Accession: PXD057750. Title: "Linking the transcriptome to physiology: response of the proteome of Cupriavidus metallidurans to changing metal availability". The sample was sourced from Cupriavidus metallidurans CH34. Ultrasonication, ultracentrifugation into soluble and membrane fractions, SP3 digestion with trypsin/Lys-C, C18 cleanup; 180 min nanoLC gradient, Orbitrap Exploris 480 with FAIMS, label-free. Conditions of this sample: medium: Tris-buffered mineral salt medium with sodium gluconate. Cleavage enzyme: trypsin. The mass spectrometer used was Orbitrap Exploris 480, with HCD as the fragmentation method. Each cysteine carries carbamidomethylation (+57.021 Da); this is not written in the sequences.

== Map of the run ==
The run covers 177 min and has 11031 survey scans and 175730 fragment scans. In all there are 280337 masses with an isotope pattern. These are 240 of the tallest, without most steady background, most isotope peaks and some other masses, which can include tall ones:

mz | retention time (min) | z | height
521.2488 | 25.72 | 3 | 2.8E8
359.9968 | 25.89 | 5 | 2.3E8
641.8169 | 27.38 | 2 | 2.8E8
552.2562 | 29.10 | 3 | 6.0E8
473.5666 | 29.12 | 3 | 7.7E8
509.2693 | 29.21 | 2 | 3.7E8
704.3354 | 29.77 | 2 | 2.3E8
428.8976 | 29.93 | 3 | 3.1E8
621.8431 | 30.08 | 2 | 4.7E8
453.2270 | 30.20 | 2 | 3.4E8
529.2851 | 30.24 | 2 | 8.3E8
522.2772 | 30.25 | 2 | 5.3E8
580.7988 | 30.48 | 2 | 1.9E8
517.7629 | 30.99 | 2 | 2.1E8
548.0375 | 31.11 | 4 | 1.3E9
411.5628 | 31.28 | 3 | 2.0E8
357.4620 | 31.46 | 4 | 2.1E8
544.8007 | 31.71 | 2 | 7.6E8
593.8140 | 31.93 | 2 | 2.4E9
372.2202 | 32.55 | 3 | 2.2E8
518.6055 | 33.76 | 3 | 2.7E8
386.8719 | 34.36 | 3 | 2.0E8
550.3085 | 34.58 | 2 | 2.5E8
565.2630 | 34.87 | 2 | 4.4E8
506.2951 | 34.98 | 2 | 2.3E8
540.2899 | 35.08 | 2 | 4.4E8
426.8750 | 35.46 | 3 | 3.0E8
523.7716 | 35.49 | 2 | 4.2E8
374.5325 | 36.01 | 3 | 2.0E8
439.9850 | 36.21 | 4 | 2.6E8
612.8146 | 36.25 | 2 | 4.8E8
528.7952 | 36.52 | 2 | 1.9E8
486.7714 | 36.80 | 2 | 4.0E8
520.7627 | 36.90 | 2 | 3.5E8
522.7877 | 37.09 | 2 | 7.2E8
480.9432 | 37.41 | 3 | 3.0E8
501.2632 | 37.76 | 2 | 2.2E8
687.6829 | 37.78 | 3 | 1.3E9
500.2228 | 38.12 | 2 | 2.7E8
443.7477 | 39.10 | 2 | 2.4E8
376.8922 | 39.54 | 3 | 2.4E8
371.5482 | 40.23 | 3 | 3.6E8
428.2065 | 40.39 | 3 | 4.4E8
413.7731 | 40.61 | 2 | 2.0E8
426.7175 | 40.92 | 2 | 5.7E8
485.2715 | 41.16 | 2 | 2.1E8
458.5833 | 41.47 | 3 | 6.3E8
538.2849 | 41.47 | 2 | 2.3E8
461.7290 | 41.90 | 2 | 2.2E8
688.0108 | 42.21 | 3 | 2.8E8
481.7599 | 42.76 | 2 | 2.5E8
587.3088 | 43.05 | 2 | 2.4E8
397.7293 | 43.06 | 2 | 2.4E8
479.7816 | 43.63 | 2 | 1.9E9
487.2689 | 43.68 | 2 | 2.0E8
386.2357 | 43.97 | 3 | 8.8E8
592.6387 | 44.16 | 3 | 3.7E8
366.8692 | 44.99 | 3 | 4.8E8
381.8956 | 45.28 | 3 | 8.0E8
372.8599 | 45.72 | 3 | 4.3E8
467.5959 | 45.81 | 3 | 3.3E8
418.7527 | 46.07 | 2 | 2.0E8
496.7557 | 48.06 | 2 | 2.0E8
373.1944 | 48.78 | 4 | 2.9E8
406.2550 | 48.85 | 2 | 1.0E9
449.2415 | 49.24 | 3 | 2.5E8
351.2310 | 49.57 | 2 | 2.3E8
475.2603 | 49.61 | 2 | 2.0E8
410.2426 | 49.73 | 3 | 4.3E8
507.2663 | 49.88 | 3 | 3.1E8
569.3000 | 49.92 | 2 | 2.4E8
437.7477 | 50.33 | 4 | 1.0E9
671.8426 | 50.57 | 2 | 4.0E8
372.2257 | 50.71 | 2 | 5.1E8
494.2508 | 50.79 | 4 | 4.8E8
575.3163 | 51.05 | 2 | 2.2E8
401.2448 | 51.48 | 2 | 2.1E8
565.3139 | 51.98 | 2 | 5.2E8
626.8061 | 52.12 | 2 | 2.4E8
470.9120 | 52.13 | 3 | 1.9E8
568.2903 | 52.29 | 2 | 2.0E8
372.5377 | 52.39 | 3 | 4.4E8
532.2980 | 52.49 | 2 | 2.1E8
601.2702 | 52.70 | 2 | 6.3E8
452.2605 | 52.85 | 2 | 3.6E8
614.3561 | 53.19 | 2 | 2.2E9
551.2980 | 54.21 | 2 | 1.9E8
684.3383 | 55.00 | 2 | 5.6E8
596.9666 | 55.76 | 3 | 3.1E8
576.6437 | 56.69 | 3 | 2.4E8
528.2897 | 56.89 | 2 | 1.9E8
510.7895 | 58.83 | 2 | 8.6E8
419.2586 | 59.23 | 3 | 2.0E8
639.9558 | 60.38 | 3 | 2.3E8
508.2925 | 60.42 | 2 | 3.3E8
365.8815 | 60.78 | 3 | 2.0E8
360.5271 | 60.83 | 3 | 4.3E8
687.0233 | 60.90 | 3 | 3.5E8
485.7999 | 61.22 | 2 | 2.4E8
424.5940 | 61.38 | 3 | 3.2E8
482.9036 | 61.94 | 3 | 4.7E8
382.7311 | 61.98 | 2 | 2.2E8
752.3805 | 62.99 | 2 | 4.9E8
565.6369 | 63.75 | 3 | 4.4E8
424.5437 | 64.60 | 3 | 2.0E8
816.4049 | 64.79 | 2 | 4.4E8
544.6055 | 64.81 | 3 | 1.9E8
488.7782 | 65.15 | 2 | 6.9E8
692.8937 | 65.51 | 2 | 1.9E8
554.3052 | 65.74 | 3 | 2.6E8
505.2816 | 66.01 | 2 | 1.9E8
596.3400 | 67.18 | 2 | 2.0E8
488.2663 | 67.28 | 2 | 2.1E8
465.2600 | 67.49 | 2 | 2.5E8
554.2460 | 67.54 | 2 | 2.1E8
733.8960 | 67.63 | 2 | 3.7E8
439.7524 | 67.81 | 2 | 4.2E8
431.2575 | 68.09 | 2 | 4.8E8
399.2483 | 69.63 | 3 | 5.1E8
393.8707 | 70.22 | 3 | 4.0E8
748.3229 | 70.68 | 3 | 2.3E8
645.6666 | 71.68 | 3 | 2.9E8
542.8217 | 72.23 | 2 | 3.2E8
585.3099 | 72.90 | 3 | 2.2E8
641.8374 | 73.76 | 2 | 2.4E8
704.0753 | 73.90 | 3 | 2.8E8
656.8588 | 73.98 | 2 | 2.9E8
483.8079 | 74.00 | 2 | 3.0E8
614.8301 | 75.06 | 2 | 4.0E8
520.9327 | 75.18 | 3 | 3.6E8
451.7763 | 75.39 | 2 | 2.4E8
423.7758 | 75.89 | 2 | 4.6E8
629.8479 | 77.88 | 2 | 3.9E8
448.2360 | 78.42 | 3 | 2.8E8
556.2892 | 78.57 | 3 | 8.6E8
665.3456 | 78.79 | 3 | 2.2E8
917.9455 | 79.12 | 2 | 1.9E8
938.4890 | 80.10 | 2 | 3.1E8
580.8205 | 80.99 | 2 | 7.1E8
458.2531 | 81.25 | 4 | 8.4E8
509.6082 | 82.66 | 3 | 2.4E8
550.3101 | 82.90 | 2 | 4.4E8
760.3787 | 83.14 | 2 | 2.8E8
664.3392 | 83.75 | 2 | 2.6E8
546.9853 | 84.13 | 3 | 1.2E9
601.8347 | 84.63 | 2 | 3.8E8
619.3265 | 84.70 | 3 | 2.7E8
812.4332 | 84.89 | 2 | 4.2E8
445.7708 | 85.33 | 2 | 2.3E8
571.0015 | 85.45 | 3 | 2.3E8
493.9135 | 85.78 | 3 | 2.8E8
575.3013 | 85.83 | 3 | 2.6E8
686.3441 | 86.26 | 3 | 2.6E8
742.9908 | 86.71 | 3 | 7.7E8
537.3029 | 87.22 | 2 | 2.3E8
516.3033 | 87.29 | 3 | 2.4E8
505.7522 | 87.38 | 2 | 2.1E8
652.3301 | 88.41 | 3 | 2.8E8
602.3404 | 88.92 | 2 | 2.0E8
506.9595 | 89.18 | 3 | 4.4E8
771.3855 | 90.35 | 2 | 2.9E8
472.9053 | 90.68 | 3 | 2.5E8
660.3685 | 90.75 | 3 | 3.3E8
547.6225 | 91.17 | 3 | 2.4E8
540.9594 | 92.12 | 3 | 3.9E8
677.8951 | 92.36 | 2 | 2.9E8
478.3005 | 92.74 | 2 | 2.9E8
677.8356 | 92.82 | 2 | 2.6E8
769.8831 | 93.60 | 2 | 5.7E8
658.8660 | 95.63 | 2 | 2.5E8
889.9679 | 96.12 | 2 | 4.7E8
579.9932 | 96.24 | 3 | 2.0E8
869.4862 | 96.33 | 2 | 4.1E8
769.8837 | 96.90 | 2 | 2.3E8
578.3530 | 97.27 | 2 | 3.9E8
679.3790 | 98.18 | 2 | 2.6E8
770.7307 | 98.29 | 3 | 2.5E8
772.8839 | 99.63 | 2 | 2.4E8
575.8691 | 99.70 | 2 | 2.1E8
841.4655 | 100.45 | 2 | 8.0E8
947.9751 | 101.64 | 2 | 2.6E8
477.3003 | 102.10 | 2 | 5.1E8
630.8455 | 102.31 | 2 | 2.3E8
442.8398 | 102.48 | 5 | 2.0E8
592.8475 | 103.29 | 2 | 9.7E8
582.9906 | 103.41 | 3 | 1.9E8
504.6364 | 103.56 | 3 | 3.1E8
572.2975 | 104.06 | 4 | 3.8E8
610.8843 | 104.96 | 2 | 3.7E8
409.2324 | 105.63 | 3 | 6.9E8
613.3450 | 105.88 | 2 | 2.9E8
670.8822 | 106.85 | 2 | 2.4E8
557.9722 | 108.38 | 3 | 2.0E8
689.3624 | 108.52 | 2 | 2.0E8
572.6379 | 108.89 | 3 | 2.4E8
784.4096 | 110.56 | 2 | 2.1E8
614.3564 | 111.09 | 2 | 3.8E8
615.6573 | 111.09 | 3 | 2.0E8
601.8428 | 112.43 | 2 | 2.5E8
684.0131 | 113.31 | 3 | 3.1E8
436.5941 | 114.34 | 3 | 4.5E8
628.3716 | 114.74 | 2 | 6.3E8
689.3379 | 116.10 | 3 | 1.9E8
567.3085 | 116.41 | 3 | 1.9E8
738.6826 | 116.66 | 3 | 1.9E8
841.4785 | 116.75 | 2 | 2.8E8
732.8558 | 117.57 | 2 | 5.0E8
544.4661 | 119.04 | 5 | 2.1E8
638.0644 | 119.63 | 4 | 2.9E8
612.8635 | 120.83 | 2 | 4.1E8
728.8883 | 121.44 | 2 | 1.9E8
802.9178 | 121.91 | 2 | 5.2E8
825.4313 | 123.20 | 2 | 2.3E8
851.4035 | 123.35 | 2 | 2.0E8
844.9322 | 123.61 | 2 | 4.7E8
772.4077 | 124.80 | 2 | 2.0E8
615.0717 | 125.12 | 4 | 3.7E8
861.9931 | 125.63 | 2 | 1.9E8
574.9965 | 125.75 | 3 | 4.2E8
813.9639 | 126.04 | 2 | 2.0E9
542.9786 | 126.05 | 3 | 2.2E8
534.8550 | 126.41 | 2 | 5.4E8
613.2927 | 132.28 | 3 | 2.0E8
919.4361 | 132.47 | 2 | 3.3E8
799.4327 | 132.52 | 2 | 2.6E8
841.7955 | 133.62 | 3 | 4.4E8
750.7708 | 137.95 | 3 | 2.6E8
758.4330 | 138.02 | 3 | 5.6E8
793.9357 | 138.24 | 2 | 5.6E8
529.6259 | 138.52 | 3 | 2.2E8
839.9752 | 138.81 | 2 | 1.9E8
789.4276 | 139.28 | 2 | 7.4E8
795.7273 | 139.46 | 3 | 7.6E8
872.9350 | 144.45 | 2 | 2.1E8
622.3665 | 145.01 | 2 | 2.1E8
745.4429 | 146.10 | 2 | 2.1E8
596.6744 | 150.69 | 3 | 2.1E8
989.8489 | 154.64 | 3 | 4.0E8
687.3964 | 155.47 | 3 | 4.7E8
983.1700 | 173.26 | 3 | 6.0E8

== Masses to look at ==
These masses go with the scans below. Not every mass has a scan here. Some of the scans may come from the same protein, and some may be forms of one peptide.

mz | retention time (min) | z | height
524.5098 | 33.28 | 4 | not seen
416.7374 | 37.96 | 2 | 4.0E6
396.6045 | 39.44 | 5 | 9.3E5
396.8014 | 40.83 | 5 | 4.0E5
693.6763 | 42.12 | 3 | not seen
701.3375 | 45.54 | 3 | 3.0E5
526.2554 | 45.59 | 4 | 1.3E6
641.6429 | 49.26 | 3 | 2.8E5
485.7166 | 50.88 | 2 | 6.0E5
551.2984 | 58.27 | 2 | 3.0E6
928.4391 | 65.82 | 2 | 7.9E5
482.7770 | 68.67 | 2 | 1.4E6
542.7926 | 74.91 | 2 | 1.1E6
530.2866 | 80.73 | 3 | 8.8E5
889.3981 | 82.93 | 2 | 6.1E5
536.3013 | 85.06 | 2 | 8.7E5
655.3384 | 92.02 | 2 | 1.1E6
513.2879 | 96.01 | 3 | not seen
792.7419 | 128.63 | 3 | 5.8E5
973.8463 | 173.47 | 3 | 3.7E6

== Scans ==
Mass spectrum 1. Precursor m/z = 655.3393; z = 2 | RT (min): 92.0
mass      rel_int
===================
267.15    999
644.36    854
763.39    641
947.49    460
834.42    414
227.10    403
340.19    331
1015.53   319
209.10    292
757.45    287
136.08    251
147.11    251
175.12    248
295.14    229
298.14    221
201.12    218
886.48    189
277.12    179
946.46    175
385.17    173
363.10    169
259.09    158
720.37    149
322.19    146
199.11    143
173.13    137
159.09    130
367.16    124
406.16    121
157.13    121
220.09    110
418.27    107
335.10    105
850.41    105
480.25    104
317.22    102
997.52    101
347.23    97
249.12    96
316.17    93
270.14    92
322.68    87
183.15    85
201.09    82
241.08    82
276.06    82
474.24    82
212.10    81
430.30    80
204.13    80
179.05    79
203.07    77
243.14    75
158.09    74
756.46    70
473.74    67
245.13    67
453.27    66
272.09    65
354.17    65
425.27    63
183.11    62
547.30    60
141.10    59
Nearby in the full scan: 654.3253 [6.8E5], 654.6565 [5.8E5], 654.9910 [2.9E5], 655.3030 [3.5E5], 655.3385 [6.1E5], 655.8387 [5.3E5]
Fragment assignments:
* 147.11 = y1 +K
* 347.23 = y3 +SL
* 418.27 = y4 +A
* 547.30 = y5 +E
* 644.36 = y6 +P
* 322.68 = y6 2+
* 757.45 = y7 +L
* 1015.53 = y9 +EE
* 295.14 = b2 +FF
* 997.52 = y9-H2O
* 267.15 = a2
* 298.14 = int(PEA)
* 340.19 = int(ELP)
* 385.17 = int(PEAS)
* 406.16 = int(FEE)
Top candidate: FFEELPEASLK - almost certain, 99%

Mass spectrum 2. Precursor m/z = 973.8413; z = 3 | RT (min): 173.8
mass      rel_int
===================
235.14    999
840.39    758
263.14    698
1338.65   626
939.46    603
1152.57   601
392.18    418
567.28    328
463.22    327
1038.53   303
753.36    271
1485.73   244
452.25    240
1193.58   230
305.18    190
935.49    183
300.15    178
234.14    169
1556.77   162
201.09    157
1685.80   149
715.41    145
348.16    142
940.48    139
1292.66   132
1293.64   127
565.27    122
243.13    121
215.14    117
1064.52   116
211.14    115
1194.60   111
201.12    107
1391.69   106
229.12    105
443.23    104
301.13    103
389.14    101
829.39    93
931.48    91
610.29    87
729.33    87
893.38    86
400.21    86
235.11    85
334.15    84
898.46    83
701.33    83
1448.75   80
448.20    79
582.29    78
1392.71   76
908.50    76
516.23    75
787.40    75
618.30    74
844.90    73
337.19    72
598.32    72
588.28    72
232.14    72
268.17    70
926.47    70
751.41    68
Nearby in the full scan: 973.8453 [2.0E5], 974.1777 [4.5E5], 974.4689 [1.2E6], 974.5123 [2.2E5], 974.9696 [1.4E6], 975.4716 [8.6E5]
Fragment assignments:
* 232.14 = y2 +GR
* 715.41 = y7
* 935.49 = y9 +GY
* 1064.52 = y10 +E
* 1193.58 = y11 +E
* 1292.66 = y12 +V
* 940.48 = y18 2+
* 243.13 = b2 +IE
* 598.32 = b5 +NLQ
* 588.28 = y11-H2O 2+
* 931.48 = y18-H2O 2+
* 452.25 = b4-H2O
* 215.14 = a2
Top candidate: IENLQELVTAAQAFVVEEGYGLEALGR - highly likely, 90%
Looks chimeric with: YVEAFWNVVSWDFASK (2+), giving y2 234.14, b2 263.14, y3 305.18, b3 392.18, b4 463.22, y5 567.28, b5 610.29, y6 753.36, y7 840.39, y8 939.46, y9 1038.53, y10 1152.57, y11 1338.65, y12 1485.73, y14 1685.80

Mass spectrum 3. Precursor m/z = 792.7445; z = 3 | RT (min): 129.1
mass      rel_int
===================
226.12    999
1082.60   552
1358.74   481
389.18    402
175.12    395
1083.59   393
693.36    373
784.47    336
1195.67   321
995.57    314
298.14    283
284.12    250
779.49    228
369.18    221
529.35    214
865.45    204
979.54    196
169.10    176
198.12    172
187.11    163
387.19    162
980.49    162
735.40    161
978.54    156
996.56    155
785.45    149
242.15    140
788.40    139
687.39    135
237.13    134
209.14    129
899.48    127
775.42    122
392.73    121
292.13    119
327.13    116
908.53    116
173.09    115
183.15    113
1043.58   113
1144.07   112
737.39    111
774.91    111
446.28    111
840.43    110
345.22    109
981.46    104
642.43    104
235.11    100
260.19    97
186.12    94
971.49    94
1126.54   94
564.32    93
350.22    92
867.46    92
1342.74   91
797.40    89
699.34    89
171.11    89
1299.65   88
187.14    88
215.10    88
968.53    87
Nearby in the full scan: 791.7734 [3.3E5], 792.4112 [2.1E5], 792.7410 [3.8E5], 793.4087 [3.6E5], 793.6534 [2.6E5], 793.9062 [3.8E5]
Fragment assignments:
* 260.19 = y2 +LK
* 446.28 = y3 +W
* 737.39 = y5 +YQ
* 865.45 = y6 +Q
* 978.54 = y7 +L
* 237.13 = b2 +HV
* 350.22 = b3 +L
* 564.32 = b5 +VD
* 693.36 = b6 +E
* 840.43 = b7 +F
* 699.34 = b12 2+
* 209.14 = a2
* 979.54 = y7 13C
Top candidate: HVLVDEFQDTNVLQYQWLK isolated at M+1 - highly likely, 90%

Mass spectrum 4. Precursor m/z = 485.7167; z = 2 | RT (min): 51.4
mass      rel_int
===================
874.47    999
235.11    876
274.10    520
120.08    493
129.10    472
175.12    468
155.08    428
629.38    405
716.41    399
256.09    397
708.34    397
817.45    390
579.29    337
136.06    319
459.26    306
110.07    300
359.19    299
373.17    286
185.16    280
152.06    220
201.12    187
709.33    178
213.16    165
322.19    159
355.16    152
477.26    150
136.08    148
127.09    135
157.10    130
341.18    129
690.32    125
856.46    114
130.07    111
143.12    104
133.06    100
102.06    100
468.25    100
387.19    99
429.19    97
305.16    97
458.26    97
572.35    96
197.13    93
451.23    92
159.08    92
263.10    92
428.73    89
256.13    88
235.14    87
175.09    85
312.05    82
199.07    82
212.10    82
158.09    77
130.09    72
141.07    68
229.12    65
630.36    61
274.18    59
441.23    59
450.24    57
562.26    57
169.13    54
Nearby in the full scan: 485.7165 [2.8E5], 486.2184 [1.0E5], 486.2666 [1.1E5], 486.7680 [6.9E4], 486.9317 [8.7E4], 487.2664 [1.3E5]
Fragment assignments:
* 175.12 = y1 +R
* 322.19 = y2 +F
* 451.23 = y3 +E
* 579.29 = y4 +Q
* 708.34 = y5 +E
* 263.10 = b2 +DF
* 158.09 = y1-NH3
* 305.16 = y2-NH3
* 562.26 = y4-NH3
* 690.32 = y5-H2O
* 235.11 = a2
* 102.06 = immonium E
* 120.08 = immonium F
Top candidate: DFEQEFR - almost certain, 99%

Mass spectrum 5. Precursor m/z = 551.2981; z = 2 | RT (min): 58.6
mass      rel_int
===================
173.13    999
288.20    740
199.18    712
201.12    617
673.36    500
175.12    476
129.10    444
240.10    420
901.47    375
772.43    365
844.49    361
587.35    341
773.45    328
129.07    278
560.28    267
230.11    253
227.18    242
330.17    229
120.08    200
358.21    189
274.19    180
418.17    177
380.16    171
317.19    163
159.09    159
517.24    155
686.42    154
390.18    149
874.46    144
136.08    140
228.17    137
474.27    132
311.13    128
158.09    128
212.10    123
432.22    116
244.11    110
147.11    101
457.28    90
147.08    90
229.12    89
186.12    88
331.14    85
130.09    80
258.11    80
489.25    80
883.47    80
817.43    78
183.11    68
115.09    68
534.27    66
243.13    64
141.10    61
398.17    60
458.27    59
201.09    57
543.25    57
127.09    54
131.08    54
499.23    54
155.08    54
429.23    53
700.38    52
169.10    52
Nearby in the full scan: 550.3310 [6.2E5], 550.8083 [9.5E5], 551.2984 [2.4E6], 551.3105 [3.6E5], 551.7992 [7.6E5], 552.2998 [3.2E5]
Fragment assignments:
* 175.12 = y1 +R
* 317.19 = y3 +AA
* 432.22 = y4 +D
* 560.28 = y5 +Q
* 673.36 = y6 +L
* 772.43 = y7 +V
* 901.47 = y8 +E
* 201.12 = b2 +SL
* 330.17 = b3 +E
* 429.23 = b4 +V
* 158.09 = y1-NH3
* 543.25 = y5-NH3
* 183.11 = b2-H2O
* 173.13 = a2
* 258.11 = int(DAA)
Top candidate: SLEVLQDAAR - almost certain, 98%

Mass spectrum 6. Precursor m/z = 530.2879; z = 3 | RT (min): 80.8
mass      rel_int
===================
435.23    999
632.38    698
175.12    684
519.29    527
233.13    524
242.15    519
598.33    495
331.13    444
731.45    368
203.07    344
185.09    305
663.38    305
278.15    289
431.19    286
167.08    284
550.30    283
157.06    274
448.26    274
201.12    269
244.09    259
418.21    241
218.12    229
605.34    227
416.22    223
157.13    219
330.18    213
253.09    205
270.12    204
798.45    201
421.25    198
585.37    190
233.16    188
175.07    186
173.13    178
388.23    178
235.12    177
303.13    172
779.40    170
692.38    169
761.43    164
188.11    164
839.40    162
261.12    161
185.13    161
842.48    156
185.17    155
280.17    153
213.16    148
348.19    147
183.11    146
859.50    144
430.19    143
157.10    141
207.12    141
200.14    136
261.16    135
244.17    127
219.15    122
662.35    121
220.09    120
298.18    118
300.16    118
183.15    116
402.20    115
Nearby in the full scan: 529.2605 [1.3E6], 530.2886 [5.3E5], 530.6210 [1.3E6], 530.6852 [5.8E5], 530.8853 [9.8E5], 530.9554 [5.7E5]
Fragment assignments:
* 175.12 = y1 +R
* 435.23 = y3 +PY
* 218.12 = y3 2+
* 605.34 = y5 +GI
* 692.38 = y6 +S
* 779.40 = y7 +S
* 213.16 = b2 +VI
* 550.30 = b5 +EHA
* 663.38 = b6 +L
* 418.21 = y3-NH3
* 185.17 = a2
* 330.18 = int(LFS-H2O)
* 348.19 = int(LFS)
Top candidate: VIEHALFSSGIPYR - almost certain, 99%

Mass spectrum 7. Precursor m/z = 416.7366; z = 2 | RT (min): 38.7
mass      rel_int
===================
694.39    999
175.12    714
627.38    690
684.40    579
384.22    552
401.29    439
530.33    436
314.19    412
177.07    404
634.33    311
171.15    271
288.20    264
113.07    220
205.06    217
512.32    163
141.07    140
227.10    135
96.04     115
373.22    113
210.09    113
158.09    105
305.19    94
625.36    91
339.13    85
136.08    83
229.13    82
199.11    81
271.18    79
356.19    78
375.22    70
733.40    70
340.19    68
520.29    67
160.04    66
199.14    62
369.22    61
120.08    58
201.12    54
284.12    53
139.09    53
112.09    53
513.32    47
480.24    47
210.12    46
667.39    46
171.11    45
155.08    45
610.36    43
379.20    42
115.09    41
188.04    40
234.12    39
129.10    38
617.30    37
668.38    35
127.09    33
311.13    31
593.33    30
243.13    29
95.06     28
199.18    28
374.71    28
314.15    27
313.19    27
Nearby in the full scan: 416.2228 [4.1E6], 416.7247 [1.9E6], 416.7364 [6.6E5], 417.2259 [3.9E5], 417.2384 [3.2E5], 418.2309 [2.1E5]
Fragment assignments:
* 175.12 = y1 +R
* 373.22 = y3 +PT
* 520.29 = y4 +F
* 634.33 = y5 +N
* 733.40 = y6 +V
* 199.14 = b2 +VV
* 313.19 = b3 +N
* 158.09 = y1-NH3
* 356.19 = y3-NH3
* 617.30 = y5-NH3
* 171.15 = a2
* 112.09 = immonium R-NH3
* 120.08 = immonium F
Top candidate: VVNFPTR - almost certain, 98%

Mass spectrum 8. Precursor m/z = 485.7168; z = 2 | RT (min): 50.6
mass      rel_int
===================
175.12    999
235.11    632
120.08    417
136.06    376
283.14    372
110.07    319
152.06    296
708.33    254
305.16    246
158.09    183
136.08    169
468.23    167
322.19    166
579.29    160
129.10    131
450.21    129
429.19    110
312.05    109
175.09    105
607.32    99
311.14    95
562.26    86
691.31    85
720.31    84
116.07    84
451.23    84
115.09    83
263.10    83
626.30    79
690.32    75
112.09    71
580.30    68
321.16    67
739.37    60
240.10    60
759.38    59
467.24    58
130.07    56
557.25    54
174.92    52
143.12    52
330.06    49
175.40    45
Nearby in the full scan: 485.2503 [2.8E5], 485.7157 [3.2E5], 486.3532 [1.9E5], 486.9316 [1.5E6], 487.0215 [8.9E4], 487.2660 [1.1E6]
Same precursor as scan 4. Recurring here: scan 4's b2, y1, y2, y3, y4 and y5.
Fragment assignments:
* 175.12 = y1 +R
* 322.19 = y2 +F
* 451.23 = y3 +E
* 579.29 = y4 +Q
* 708.33 = y5 +E
* 263.10 = b2 +DF
* 158.09 = y1-NH3
* 305.16 = y2-NH3
* 562.26 = y4-NH3
* 690.32 = y5-H2O
* 691.31 = y5-NH3
* 235.11 = a2
* 112.09 = immonium R-NH3
* 120.08 = immonium F
Top candidate: DFEQEFR - almost certain, 99%

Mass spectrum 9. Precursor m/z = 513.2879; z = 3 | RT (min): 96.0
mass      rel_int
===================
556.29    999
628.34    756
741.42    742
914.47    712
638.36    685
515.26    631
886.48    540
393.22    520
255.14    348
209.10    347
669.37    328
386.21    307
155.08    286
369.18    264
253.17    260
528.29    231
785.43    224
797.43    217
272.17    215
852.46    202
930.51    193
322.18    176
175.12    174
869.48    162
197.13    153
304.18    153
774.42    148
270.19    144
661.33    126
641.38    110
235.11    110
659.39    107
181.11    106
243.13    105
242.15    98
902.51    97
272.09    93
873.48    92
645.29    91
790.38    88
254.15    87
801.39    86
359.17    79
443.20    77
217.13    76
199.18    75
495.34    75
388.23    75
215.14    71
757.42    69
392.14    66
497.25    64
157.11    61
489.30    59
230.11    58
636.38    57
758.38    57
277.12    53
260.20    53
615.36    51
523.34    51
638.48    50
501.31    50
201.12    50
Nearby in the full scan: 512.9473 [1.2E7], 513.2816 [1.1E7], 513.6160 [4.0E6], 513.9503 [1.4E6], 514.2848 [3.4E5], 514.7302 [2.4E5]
Fragment assignments:
* 175.12 = y1 +R
* 272.17 = y2 +P
* 386.21 = y3 +N
* 515.26 = y4 +E
* 628.34 = y5 +I
* 741.42 = y6 +L
* 869.48 = y7 +Q
* 209.10 = b2 +HA
* 322.18 = b3 +L
* 393.22 = b4 +A
* 556.29 = b5 +Y
* 669.37 = b6 +L
* 797.43 = b7 +Q
* 157.11 = y1-H2O
* 255.14 = y2-NH3
* 497.25 = y4-H2O
* 852.46 = y7-NH3
* 304.18 = b3-H2O
* 181.11 = a2
* 528.29 = a5
* 641.38 = a6
* 215.14 = int(IE-CO)
* 235.11 = int(AY)
* 242.15 = int(LQ)
* 243.13 = int(IE)
Top candidate: HALAYLQLIENPR - almost certain, 99%

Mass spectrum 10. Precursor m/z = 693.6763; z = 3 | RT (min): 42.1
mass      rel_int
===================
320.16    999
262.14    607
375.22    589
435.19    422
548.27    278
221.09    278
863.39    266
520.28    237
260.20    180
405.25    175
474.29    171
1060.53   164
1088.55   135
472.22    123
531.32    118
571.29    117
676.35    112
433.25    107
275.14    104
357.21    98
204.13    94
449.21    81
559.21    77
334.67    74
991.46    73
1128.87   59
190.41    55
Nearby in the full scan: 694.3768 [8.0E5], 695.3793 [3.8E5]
Fragment assignments:
* 204.13 = y2 +GK
* 863.39 = y9
* 472.22 = b4
* 571.29 = b5 +V
* 334.67 = b6 2+ +P
* 1088.55 = b10
Top candidate: RAEDVPYTGVKPTGGMDTGK - highly likely, 90%

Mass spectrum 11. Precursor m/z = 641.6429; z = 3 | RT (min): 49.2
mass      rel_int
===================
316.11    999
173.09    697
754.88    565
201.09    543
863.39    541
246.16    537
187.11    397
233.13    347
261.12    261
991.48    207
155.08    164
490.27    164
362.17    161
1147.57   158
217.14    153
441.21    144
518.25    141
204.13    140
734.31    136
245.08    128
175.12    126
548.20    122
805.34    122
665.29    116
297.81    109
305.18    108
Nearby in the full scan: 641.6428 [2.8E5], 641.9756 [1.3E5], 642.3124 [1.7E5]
Against scan 10, this peptide measures about 156.10 Da lighter. The peaks in common include scan 10's y2 and y9. Moved by the same mass: that scan's b4 to 316.11 (b3 here).
Fragment assignments:
* 204.13 = y2 +GK
* 305.18 = y3 +T
* 665.29 = y7
* 863.39 = y9 +PT
* 991.48 = y10 +K
* 1147.57 = y12 +GV
* 754.88 = y15 2+ +PYT
* 201.09 = b2 +AE
* 316.11 = b3 +D
* 187.11 = y2-NH3
* 173.09 = a2
* 233.13 = int(PY-CO)
* 261.12 = int(PY)
* 362.17 = int(PYT)
Top candidate: AEDVPYTGVKPTGGMDTGK - almost certain, 99%

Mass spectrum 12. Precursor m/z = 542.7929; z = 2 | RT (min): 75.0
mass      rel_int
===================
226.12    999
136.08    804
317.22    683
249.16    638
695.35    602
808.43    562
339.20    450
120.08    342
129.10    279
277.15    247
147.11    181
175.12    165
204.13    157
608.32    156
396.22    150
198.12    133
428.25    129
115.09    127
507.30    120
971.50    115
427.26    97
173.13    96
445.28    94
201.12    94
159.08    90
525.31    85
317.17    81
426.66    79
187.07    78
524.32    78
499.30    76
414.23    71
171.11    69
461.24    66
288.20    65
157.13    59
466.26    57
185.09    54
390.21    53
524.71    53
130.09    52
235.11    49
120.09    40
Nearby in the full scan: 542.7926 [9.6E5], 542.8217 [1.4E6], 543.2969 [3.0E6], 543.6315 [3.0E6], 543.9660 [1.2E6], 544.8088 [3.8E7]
Fragment assignments:
* 175.12 = y1 +R
* 390.21 = y3 +QS
* 461.24 = y4 +A
* 608.32 = y5 +F
* 695.35 = y6 +S
* 808.43 = y7 +L
* 971.50 = y8 +Y
* 277.15 = b2 +LY
* 249.16 = a2
* 173.13 = int(LS-CO)
* 201.12 = int(LS)
* 235.11 = int(SF)
* 120.08 = immonium F
* 136.08 = immonium Y
Top candidate: LYLSFAQSR - almost certain, 99%

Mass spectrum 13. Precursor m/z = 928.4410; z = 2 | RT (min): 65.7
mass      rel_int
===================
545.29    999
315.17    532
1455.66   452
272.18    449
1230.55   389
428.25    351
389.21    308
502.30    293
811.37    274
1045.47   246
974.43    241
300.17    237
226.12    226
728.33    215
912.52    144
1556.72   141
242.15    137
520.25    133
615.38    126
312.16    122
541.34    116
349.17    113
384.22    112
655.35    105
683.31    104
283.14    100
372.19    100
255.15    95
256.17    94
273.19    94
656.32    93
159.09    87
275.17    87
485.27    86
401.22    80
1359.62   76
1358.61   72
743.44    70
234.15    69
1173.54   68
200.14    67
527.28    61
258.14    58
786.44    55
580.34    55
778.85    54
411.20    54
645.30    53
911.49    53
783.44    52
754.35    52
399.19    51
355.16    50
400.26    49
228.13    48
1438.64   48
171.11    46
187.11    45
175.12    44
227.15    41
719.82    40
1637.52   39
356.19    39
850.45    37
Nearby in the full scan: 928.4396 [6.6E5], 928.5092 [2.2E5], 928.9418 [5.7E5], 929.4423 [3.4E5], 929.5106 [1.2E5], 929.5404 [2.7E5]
Fragment assignments:
* 175.12 = y1 +R
* 520.25 = y6
* 683.31 = y7 +Y
* 754.35 = y8 +A
* 811.37 = y9 +G
* 974.43 = y10 +Y
* 1045.47 = y11 +A
* 1173.54 = y12 +Q
* 1230.55 = y13 +G
* 1358.61 = y14 +Q
* 1455.66 = y15 +P
* 728.33 = y15 2+
* 1556.72 = y16 +T
* 778.85 = y16 2+
* 300.17 = b2 +WI
* 401.22 = b3 +T
* 1438.64 = y15-NH3
* 719.82 = y15-NH3 2+
* 272.18 = a2
* 283.14 = int(PQG)
* 411.20 = int(PQGQ)
* 645.30 = int(PQGQAY)
* 159.09 = immonium W
* 1359.62 = y14 13C
Top candidate: WITPQGQAYGAYGSGSGR - almost certain, 99%

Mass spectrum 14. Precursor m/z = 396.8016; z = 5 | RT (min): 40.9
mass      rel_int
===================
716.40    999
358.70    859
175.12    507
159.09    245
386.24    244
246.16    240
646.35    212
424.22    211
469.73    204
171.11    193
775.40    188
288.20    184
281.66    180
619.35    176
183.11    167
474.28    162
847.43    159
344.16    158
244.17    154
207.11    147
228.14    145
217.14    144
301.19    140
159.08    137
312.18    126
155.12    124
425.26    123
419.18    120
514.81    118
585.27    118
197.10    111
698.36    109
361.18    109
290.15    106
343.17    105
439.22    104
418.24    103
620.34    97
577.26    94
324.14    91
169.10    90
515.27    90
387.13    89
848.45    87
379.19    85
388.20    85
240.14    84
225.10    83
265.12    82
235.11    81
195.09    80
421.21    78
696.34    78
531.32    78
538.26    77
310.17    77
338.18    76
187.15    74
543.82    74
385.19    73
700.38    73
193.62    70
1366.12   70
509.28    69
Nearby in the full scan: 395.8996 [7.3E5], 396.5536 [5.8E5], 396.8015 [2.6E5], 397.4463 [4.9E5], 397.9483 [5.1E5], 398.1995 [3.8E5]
Fragment assignments:
* 175.12 = y1 +R
* 246.16 = y2 +A
* 361.18 = y3 +N[+0.9840]
* 585.27 = y5 +SH
* 698.36 = y6 +I
* 225.10 = b2 +SH
* 419.18 = b4 +GH
* 343.17 = y3-H2O
* 197.10 = a2
Top candidate: SHGHILDSANHLISHN[+0.9840]AR - highly likely, 90%

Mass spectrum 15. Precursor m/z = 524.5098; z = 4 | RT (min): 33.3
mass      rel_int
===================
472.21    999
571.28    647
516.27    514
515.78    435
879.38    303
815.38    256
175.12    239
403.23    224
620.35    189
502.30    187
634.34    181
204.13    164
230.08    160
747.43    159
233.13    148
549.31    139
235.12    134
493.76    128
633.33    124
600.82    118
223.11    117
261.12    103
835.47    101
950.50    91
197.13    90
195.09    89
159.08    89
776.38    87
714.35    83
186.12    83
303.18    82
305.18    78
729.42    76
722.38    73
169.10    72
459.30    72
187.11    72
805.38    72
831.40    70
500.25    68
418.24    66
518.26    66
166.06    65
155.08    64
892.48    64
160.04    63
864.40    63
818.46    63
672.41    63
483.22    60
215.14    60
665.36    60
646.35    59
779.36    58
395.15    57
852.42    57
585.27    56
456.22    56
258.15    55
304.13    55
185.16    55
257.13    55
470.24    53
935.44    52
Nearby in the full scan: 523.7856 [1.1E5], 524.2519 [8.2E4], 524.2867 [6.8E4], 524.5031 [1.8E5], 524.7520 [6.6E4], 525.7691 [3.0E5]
Relative to scan 10, the neutral mass is about 16.00 Da heavier. The peaks in common include scan 10's b4, b5 and y2. Moved by the same mass: that scan's y9 to 879.38.
Fragment assignments:
* 204.13 = y2 +GK
* 305.18 = y3 +T
* 879.38 = y9
* 714.35 = y14 2+
* 472.21 = b4
* 571.28 = b5 +V
* 831.40 = b7 +PY
* 186.12 = y2-H2O
* 187.11 = y2-NH3
* 815.38 = y9-CH4SO
* 258.15 = int(TGV)
* 518.26 = int(PYTGV)
* 646.35 = int(PYTGVK)
Top candidate: RAEDVPYTGVKPTGGM[+15.9949]DTGK - highly likely, 90%

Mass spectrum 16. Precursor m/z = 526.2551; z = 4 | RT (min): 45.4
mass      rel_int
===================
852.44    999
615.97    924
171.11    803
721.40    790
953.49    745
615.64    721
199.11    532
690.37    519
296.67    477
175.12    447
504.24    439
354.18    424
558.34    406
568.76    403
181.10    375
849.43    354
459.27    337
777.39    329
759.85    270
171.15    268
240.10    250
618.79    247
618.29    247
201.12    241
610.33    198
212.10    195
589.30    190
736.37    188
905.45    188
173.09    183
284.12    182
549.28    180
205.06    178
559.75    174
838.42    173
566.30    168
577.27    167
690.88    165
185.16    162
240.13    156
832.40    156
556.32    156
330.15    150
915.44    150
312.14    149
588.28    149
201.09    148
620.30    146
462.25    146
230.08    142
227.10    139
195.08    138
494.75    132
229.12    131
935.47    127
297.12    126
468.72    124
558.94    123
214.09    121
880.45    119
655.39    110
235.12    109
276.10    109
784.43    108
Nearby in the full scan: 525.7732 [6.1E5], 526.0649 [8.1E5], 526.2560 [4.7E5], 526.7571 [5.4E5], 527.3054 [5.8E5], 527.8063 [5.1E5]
Fragment assignments:
* 175.12 = y1 +R
* 296.67 = y4 2+ +FNR
* 354.18 = y5 2+ +D
* 468.72 = y7 2+ +ND
* 504.24 = y8 2+ +A
* 568.76 = y9 2+ +E
* 618.29 = y10 2+ +V
* 759.85 = y13 2+ +PAD
* 558.94 = y14 3+ +R
* 615.64 = y16 3+ +GL
* 559.75 = y9-H2O 2+
* 240.10 = b2-H2O
* 297.12 = b3-H2O
* 566.30 = b5-H2O
* 849.43 = b8-H2O
* 284.12 = int(PAD)
* 615.97 = y16 3+ 13C
* 618.79 = y10 2+ 13C
Top candidate: EQGLRPADVEANDDFNRR - almost certain, 99%
Looks chimeric with: M[+15.9949]GASIDWTR (2+), giving b2 205.06, b3 276.10, y3 462.25, y4 577.27, y6 777.39, y8 905.45

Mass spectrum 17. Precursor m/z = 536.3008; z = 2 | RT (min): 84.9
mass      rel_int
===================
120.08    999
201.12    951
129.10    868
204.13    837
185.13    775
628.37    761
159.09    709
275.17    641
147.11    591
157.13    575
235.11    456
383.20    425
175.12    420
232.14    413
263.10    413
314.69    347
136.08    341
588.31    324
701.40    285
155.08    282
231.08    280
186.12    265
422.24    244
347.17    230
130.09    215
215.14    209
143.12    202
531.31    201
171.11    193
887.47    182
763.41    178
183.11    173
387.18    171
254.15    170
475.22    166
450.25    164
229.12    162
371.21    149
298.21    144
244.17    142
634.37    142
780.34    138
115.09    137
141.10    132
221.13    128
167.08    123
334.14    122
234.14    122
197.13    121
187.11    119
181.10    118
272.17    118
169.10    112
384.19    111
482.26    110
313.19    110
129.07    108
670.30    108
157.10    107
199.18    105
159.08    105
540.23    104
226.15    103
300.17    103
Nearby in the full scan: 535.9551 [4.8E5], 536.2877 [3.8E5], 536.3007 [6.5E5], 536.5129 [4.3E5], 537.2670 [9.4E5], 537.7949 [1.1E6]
Fragment assignments:
* 175.12 = y1 +R
* 232.14 = y2 +G
* 347.17 = y3 +N[+0.9840]
* 475.22 = y4 +Q
* 588.31 = y5 +I
* 701.40 = y6 +L
* 887.47 = y7 +W
* 185.13 = b2 +IA
* 371.21 = b3 +W
* 157.13 = a2
* 159.09 = immonium W
Top candidate: IAWLIQN[+0.9840]GR - almost certain, 99%

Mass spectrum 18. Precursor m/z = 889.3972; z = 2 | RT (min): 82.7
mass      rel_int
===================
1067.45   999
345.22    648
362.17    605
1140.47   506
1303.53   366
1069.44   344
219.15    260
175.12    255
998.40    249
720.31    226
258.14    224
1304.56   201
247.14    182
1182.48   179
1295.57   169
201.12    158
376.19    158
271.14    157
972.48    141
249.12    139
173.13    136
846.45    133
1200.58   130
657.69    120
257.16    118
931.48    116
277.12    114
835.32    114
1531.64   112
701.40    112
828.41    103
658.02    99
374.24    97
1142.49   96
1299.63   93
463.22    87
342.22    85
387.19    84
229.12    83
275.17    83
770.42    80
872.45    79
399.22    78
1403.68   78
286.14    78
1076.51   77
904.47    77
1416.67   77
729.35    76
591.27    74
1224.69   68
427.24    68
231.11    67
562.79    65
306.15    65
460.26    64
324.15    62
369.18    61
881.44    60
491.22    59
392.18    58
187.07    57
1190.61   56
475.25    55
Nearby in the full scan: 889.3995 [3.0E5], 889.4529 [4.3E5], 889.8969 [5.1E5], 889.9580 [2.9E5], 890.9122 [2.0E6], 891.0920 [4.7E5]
Fragment assignments:
* 175.12 = y1 +R
* 591.27 = y4 +QCQ
* 720.31 = y5 +E
* 998.40 = y7 +YD
* 1069.44 = y8 +A
* 1140.47 = y9 +A
* 1303.53 = y10 +Y
* 1531.64 = y12 +DL
* 247.14 = b2 +FV
* 362.17 = b3 +D
* 475.25 = b4 +L
* 219.15 = a2
* 306.15 = int(YAA)
* 463.22 = int(DLYA)
Top candidate: FVDLYAAYDEQCQR - almost certain, 99%

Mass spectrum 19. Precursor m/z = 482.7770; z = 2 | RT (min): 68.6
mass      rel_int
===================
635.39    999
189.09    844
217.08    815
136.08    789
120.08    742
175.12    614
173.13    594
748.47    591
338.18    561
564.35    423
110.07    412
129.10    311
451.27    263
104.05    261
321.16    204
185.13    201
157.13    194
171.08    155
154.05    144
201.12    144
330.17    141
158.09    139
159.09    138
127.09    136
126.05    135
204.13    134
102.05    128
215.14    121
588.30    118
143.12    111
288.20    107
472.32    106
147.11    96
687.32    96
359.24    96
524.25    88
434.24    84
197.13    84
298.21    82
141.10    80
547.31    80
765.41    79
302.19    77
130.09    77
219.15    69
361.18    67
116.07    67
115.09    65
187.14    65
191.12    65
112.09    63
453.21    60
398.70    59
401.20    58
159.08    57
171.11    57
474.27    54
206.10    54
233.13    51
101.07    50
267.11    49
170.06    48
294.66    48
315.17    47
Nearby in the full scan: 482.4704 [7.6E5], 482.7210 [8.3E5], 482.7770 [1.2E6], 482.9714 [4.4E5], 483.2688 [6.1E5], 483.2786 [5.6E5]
Fragment assignments:
* 175.12 = y1 +R
* 338.18 = y2 +Y
* 451.27 = y3 +L
* 564.35 = y4 +I
* 635.39 = y5 +A
* 748.47 = y6 +I
* 217.08 = b2 +SE
* 330.17 = b3 +I
* 401.20 = b4 +A
* 158.09 = y1-NH3
* 321.16 = y2-NH3
* 434.24 = y3-NH3
* 189.09 = a2
* 157.13 = int(IA-CO)
* 185.13 = int(IA)
* 298.21 = int(IAI)
* 102.05 = immonium E
* 112.09 = immonium R-NH3
* 136.08 = immonium Y
Top candidate: SEIAILYR - almost certain, 99%

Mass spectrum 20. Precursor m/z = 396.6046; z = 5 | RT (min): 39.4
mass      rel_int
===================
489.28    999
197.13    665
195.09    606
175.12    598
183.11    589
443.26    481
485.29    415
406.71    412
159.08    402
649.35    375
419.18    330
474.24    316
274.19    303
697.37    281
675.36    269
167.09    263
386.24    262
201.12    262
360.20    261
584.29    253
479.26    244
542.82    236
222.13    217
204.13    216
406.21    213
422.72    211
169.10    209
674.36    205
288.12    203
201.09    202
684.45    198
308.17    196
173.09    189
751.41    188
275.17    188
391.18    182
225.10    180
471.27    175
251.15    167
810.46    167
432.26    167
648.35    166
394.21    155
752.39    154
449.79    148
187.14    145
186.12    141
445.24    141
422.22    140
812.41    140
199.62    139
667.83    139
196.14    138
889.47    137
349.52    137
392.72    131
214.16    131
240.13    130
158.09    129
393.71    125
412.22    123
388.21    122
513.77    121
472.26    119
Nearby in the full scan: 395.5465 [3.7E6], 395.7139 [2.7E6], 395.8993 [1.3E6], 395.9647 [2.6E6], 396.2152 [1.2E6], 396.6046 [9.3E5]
Relative to scan 14, this peptide measures about 0.98 Da lighter. The peaks in common include that scan's b2, b4 and y1. Moved by the same mass: scan 14's y3 to 360.20, y5 to 584.29, y6 to 697.37.
Fragment assignments:
* 175.12 = y1 +R
* 360.20 = y3 +NA
* 584.29 = y5 +SH
* 697.37 = y6 +I
* 810.46 = y7 +L
* 667.83 = y12 2+
* 225.10 = b2 +SH
* 419.18 = b4 +GH
* 158.09 = y1-NH3
* 201.09 = b4-H2O 2+
Top candidate: SHGHILDSANHLISHNAR - highly likely, 90%

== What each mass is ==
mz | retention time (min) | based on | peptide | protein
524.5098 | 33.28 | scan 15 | RAEDVPYTGVKPTGGM[+15.9949]DTGK | uvrD
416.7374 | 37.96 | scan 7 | VVNFPTR | uvrD
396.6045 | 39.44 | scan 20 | SHGHILDSANHLISHNAR | uvrD
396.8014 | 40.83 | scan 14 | SHGHILDSANHLISHN[+0.9840]AR | uvrD
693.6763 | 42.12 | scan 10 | RAEDVPYTGVKPTGGMDTGK | uvrD
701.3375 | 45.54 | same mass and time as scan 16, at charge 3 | EQGLRPADVEANDDFNRR | uvrD
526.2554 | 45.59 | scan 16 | EQGLRPADVEANDDFNRR | uvrD
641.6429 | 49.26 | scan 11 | AEDVPYTGVKPTGGMDTGK | uvrD
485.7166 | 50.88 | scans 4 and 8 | DFEQEFR | uvrD
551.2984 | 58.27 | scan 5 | SLEVLQDAAR | uvrD
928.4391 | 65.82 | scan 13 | WITPQGQAYGAYGSGSGR | uvrD
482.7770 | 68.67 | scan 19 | SEIAILYR | uvrD
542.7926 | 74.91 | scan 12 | LYLSFAQSR | uvrD
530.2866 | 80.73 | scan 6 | VIEHALFSSGIPYR | uvrD
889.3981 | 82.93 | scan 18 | FVDLYAAYDEQCQR | uvrD
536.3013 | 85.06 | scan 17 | IAWLIQN[+0.9840]GR | uvrD
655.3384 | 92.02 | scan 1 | FFEELPEASLK | uvrD
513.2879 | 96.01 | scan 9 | HALAYLQLIENPR | uvrD
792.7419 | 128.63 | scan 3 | HVLVDEFQDTNVLQYQWLK isolated at M+1 | uvrD
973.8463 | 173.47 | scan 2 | IENLQELVTAAQAFVVEEGYGLEALGR | uvrD

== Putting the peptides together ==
- Scans 1, 2, 3, 4, 5, 6, 7, 8, 9, 10, 11, 12, 13, 14, 15, 16, 17, 18, 19 and 20: 17 peptides of DNA 3'-5' helicase (uvrD, Q1LK20). These scans cover residues 41-49, 149-180, 213-231, 267-273, 286-303, 349-356, 363-376, 391-403, 411-417, 423-432, 499-525, 638-646, 660-688 and 704-723 of its 787 residues.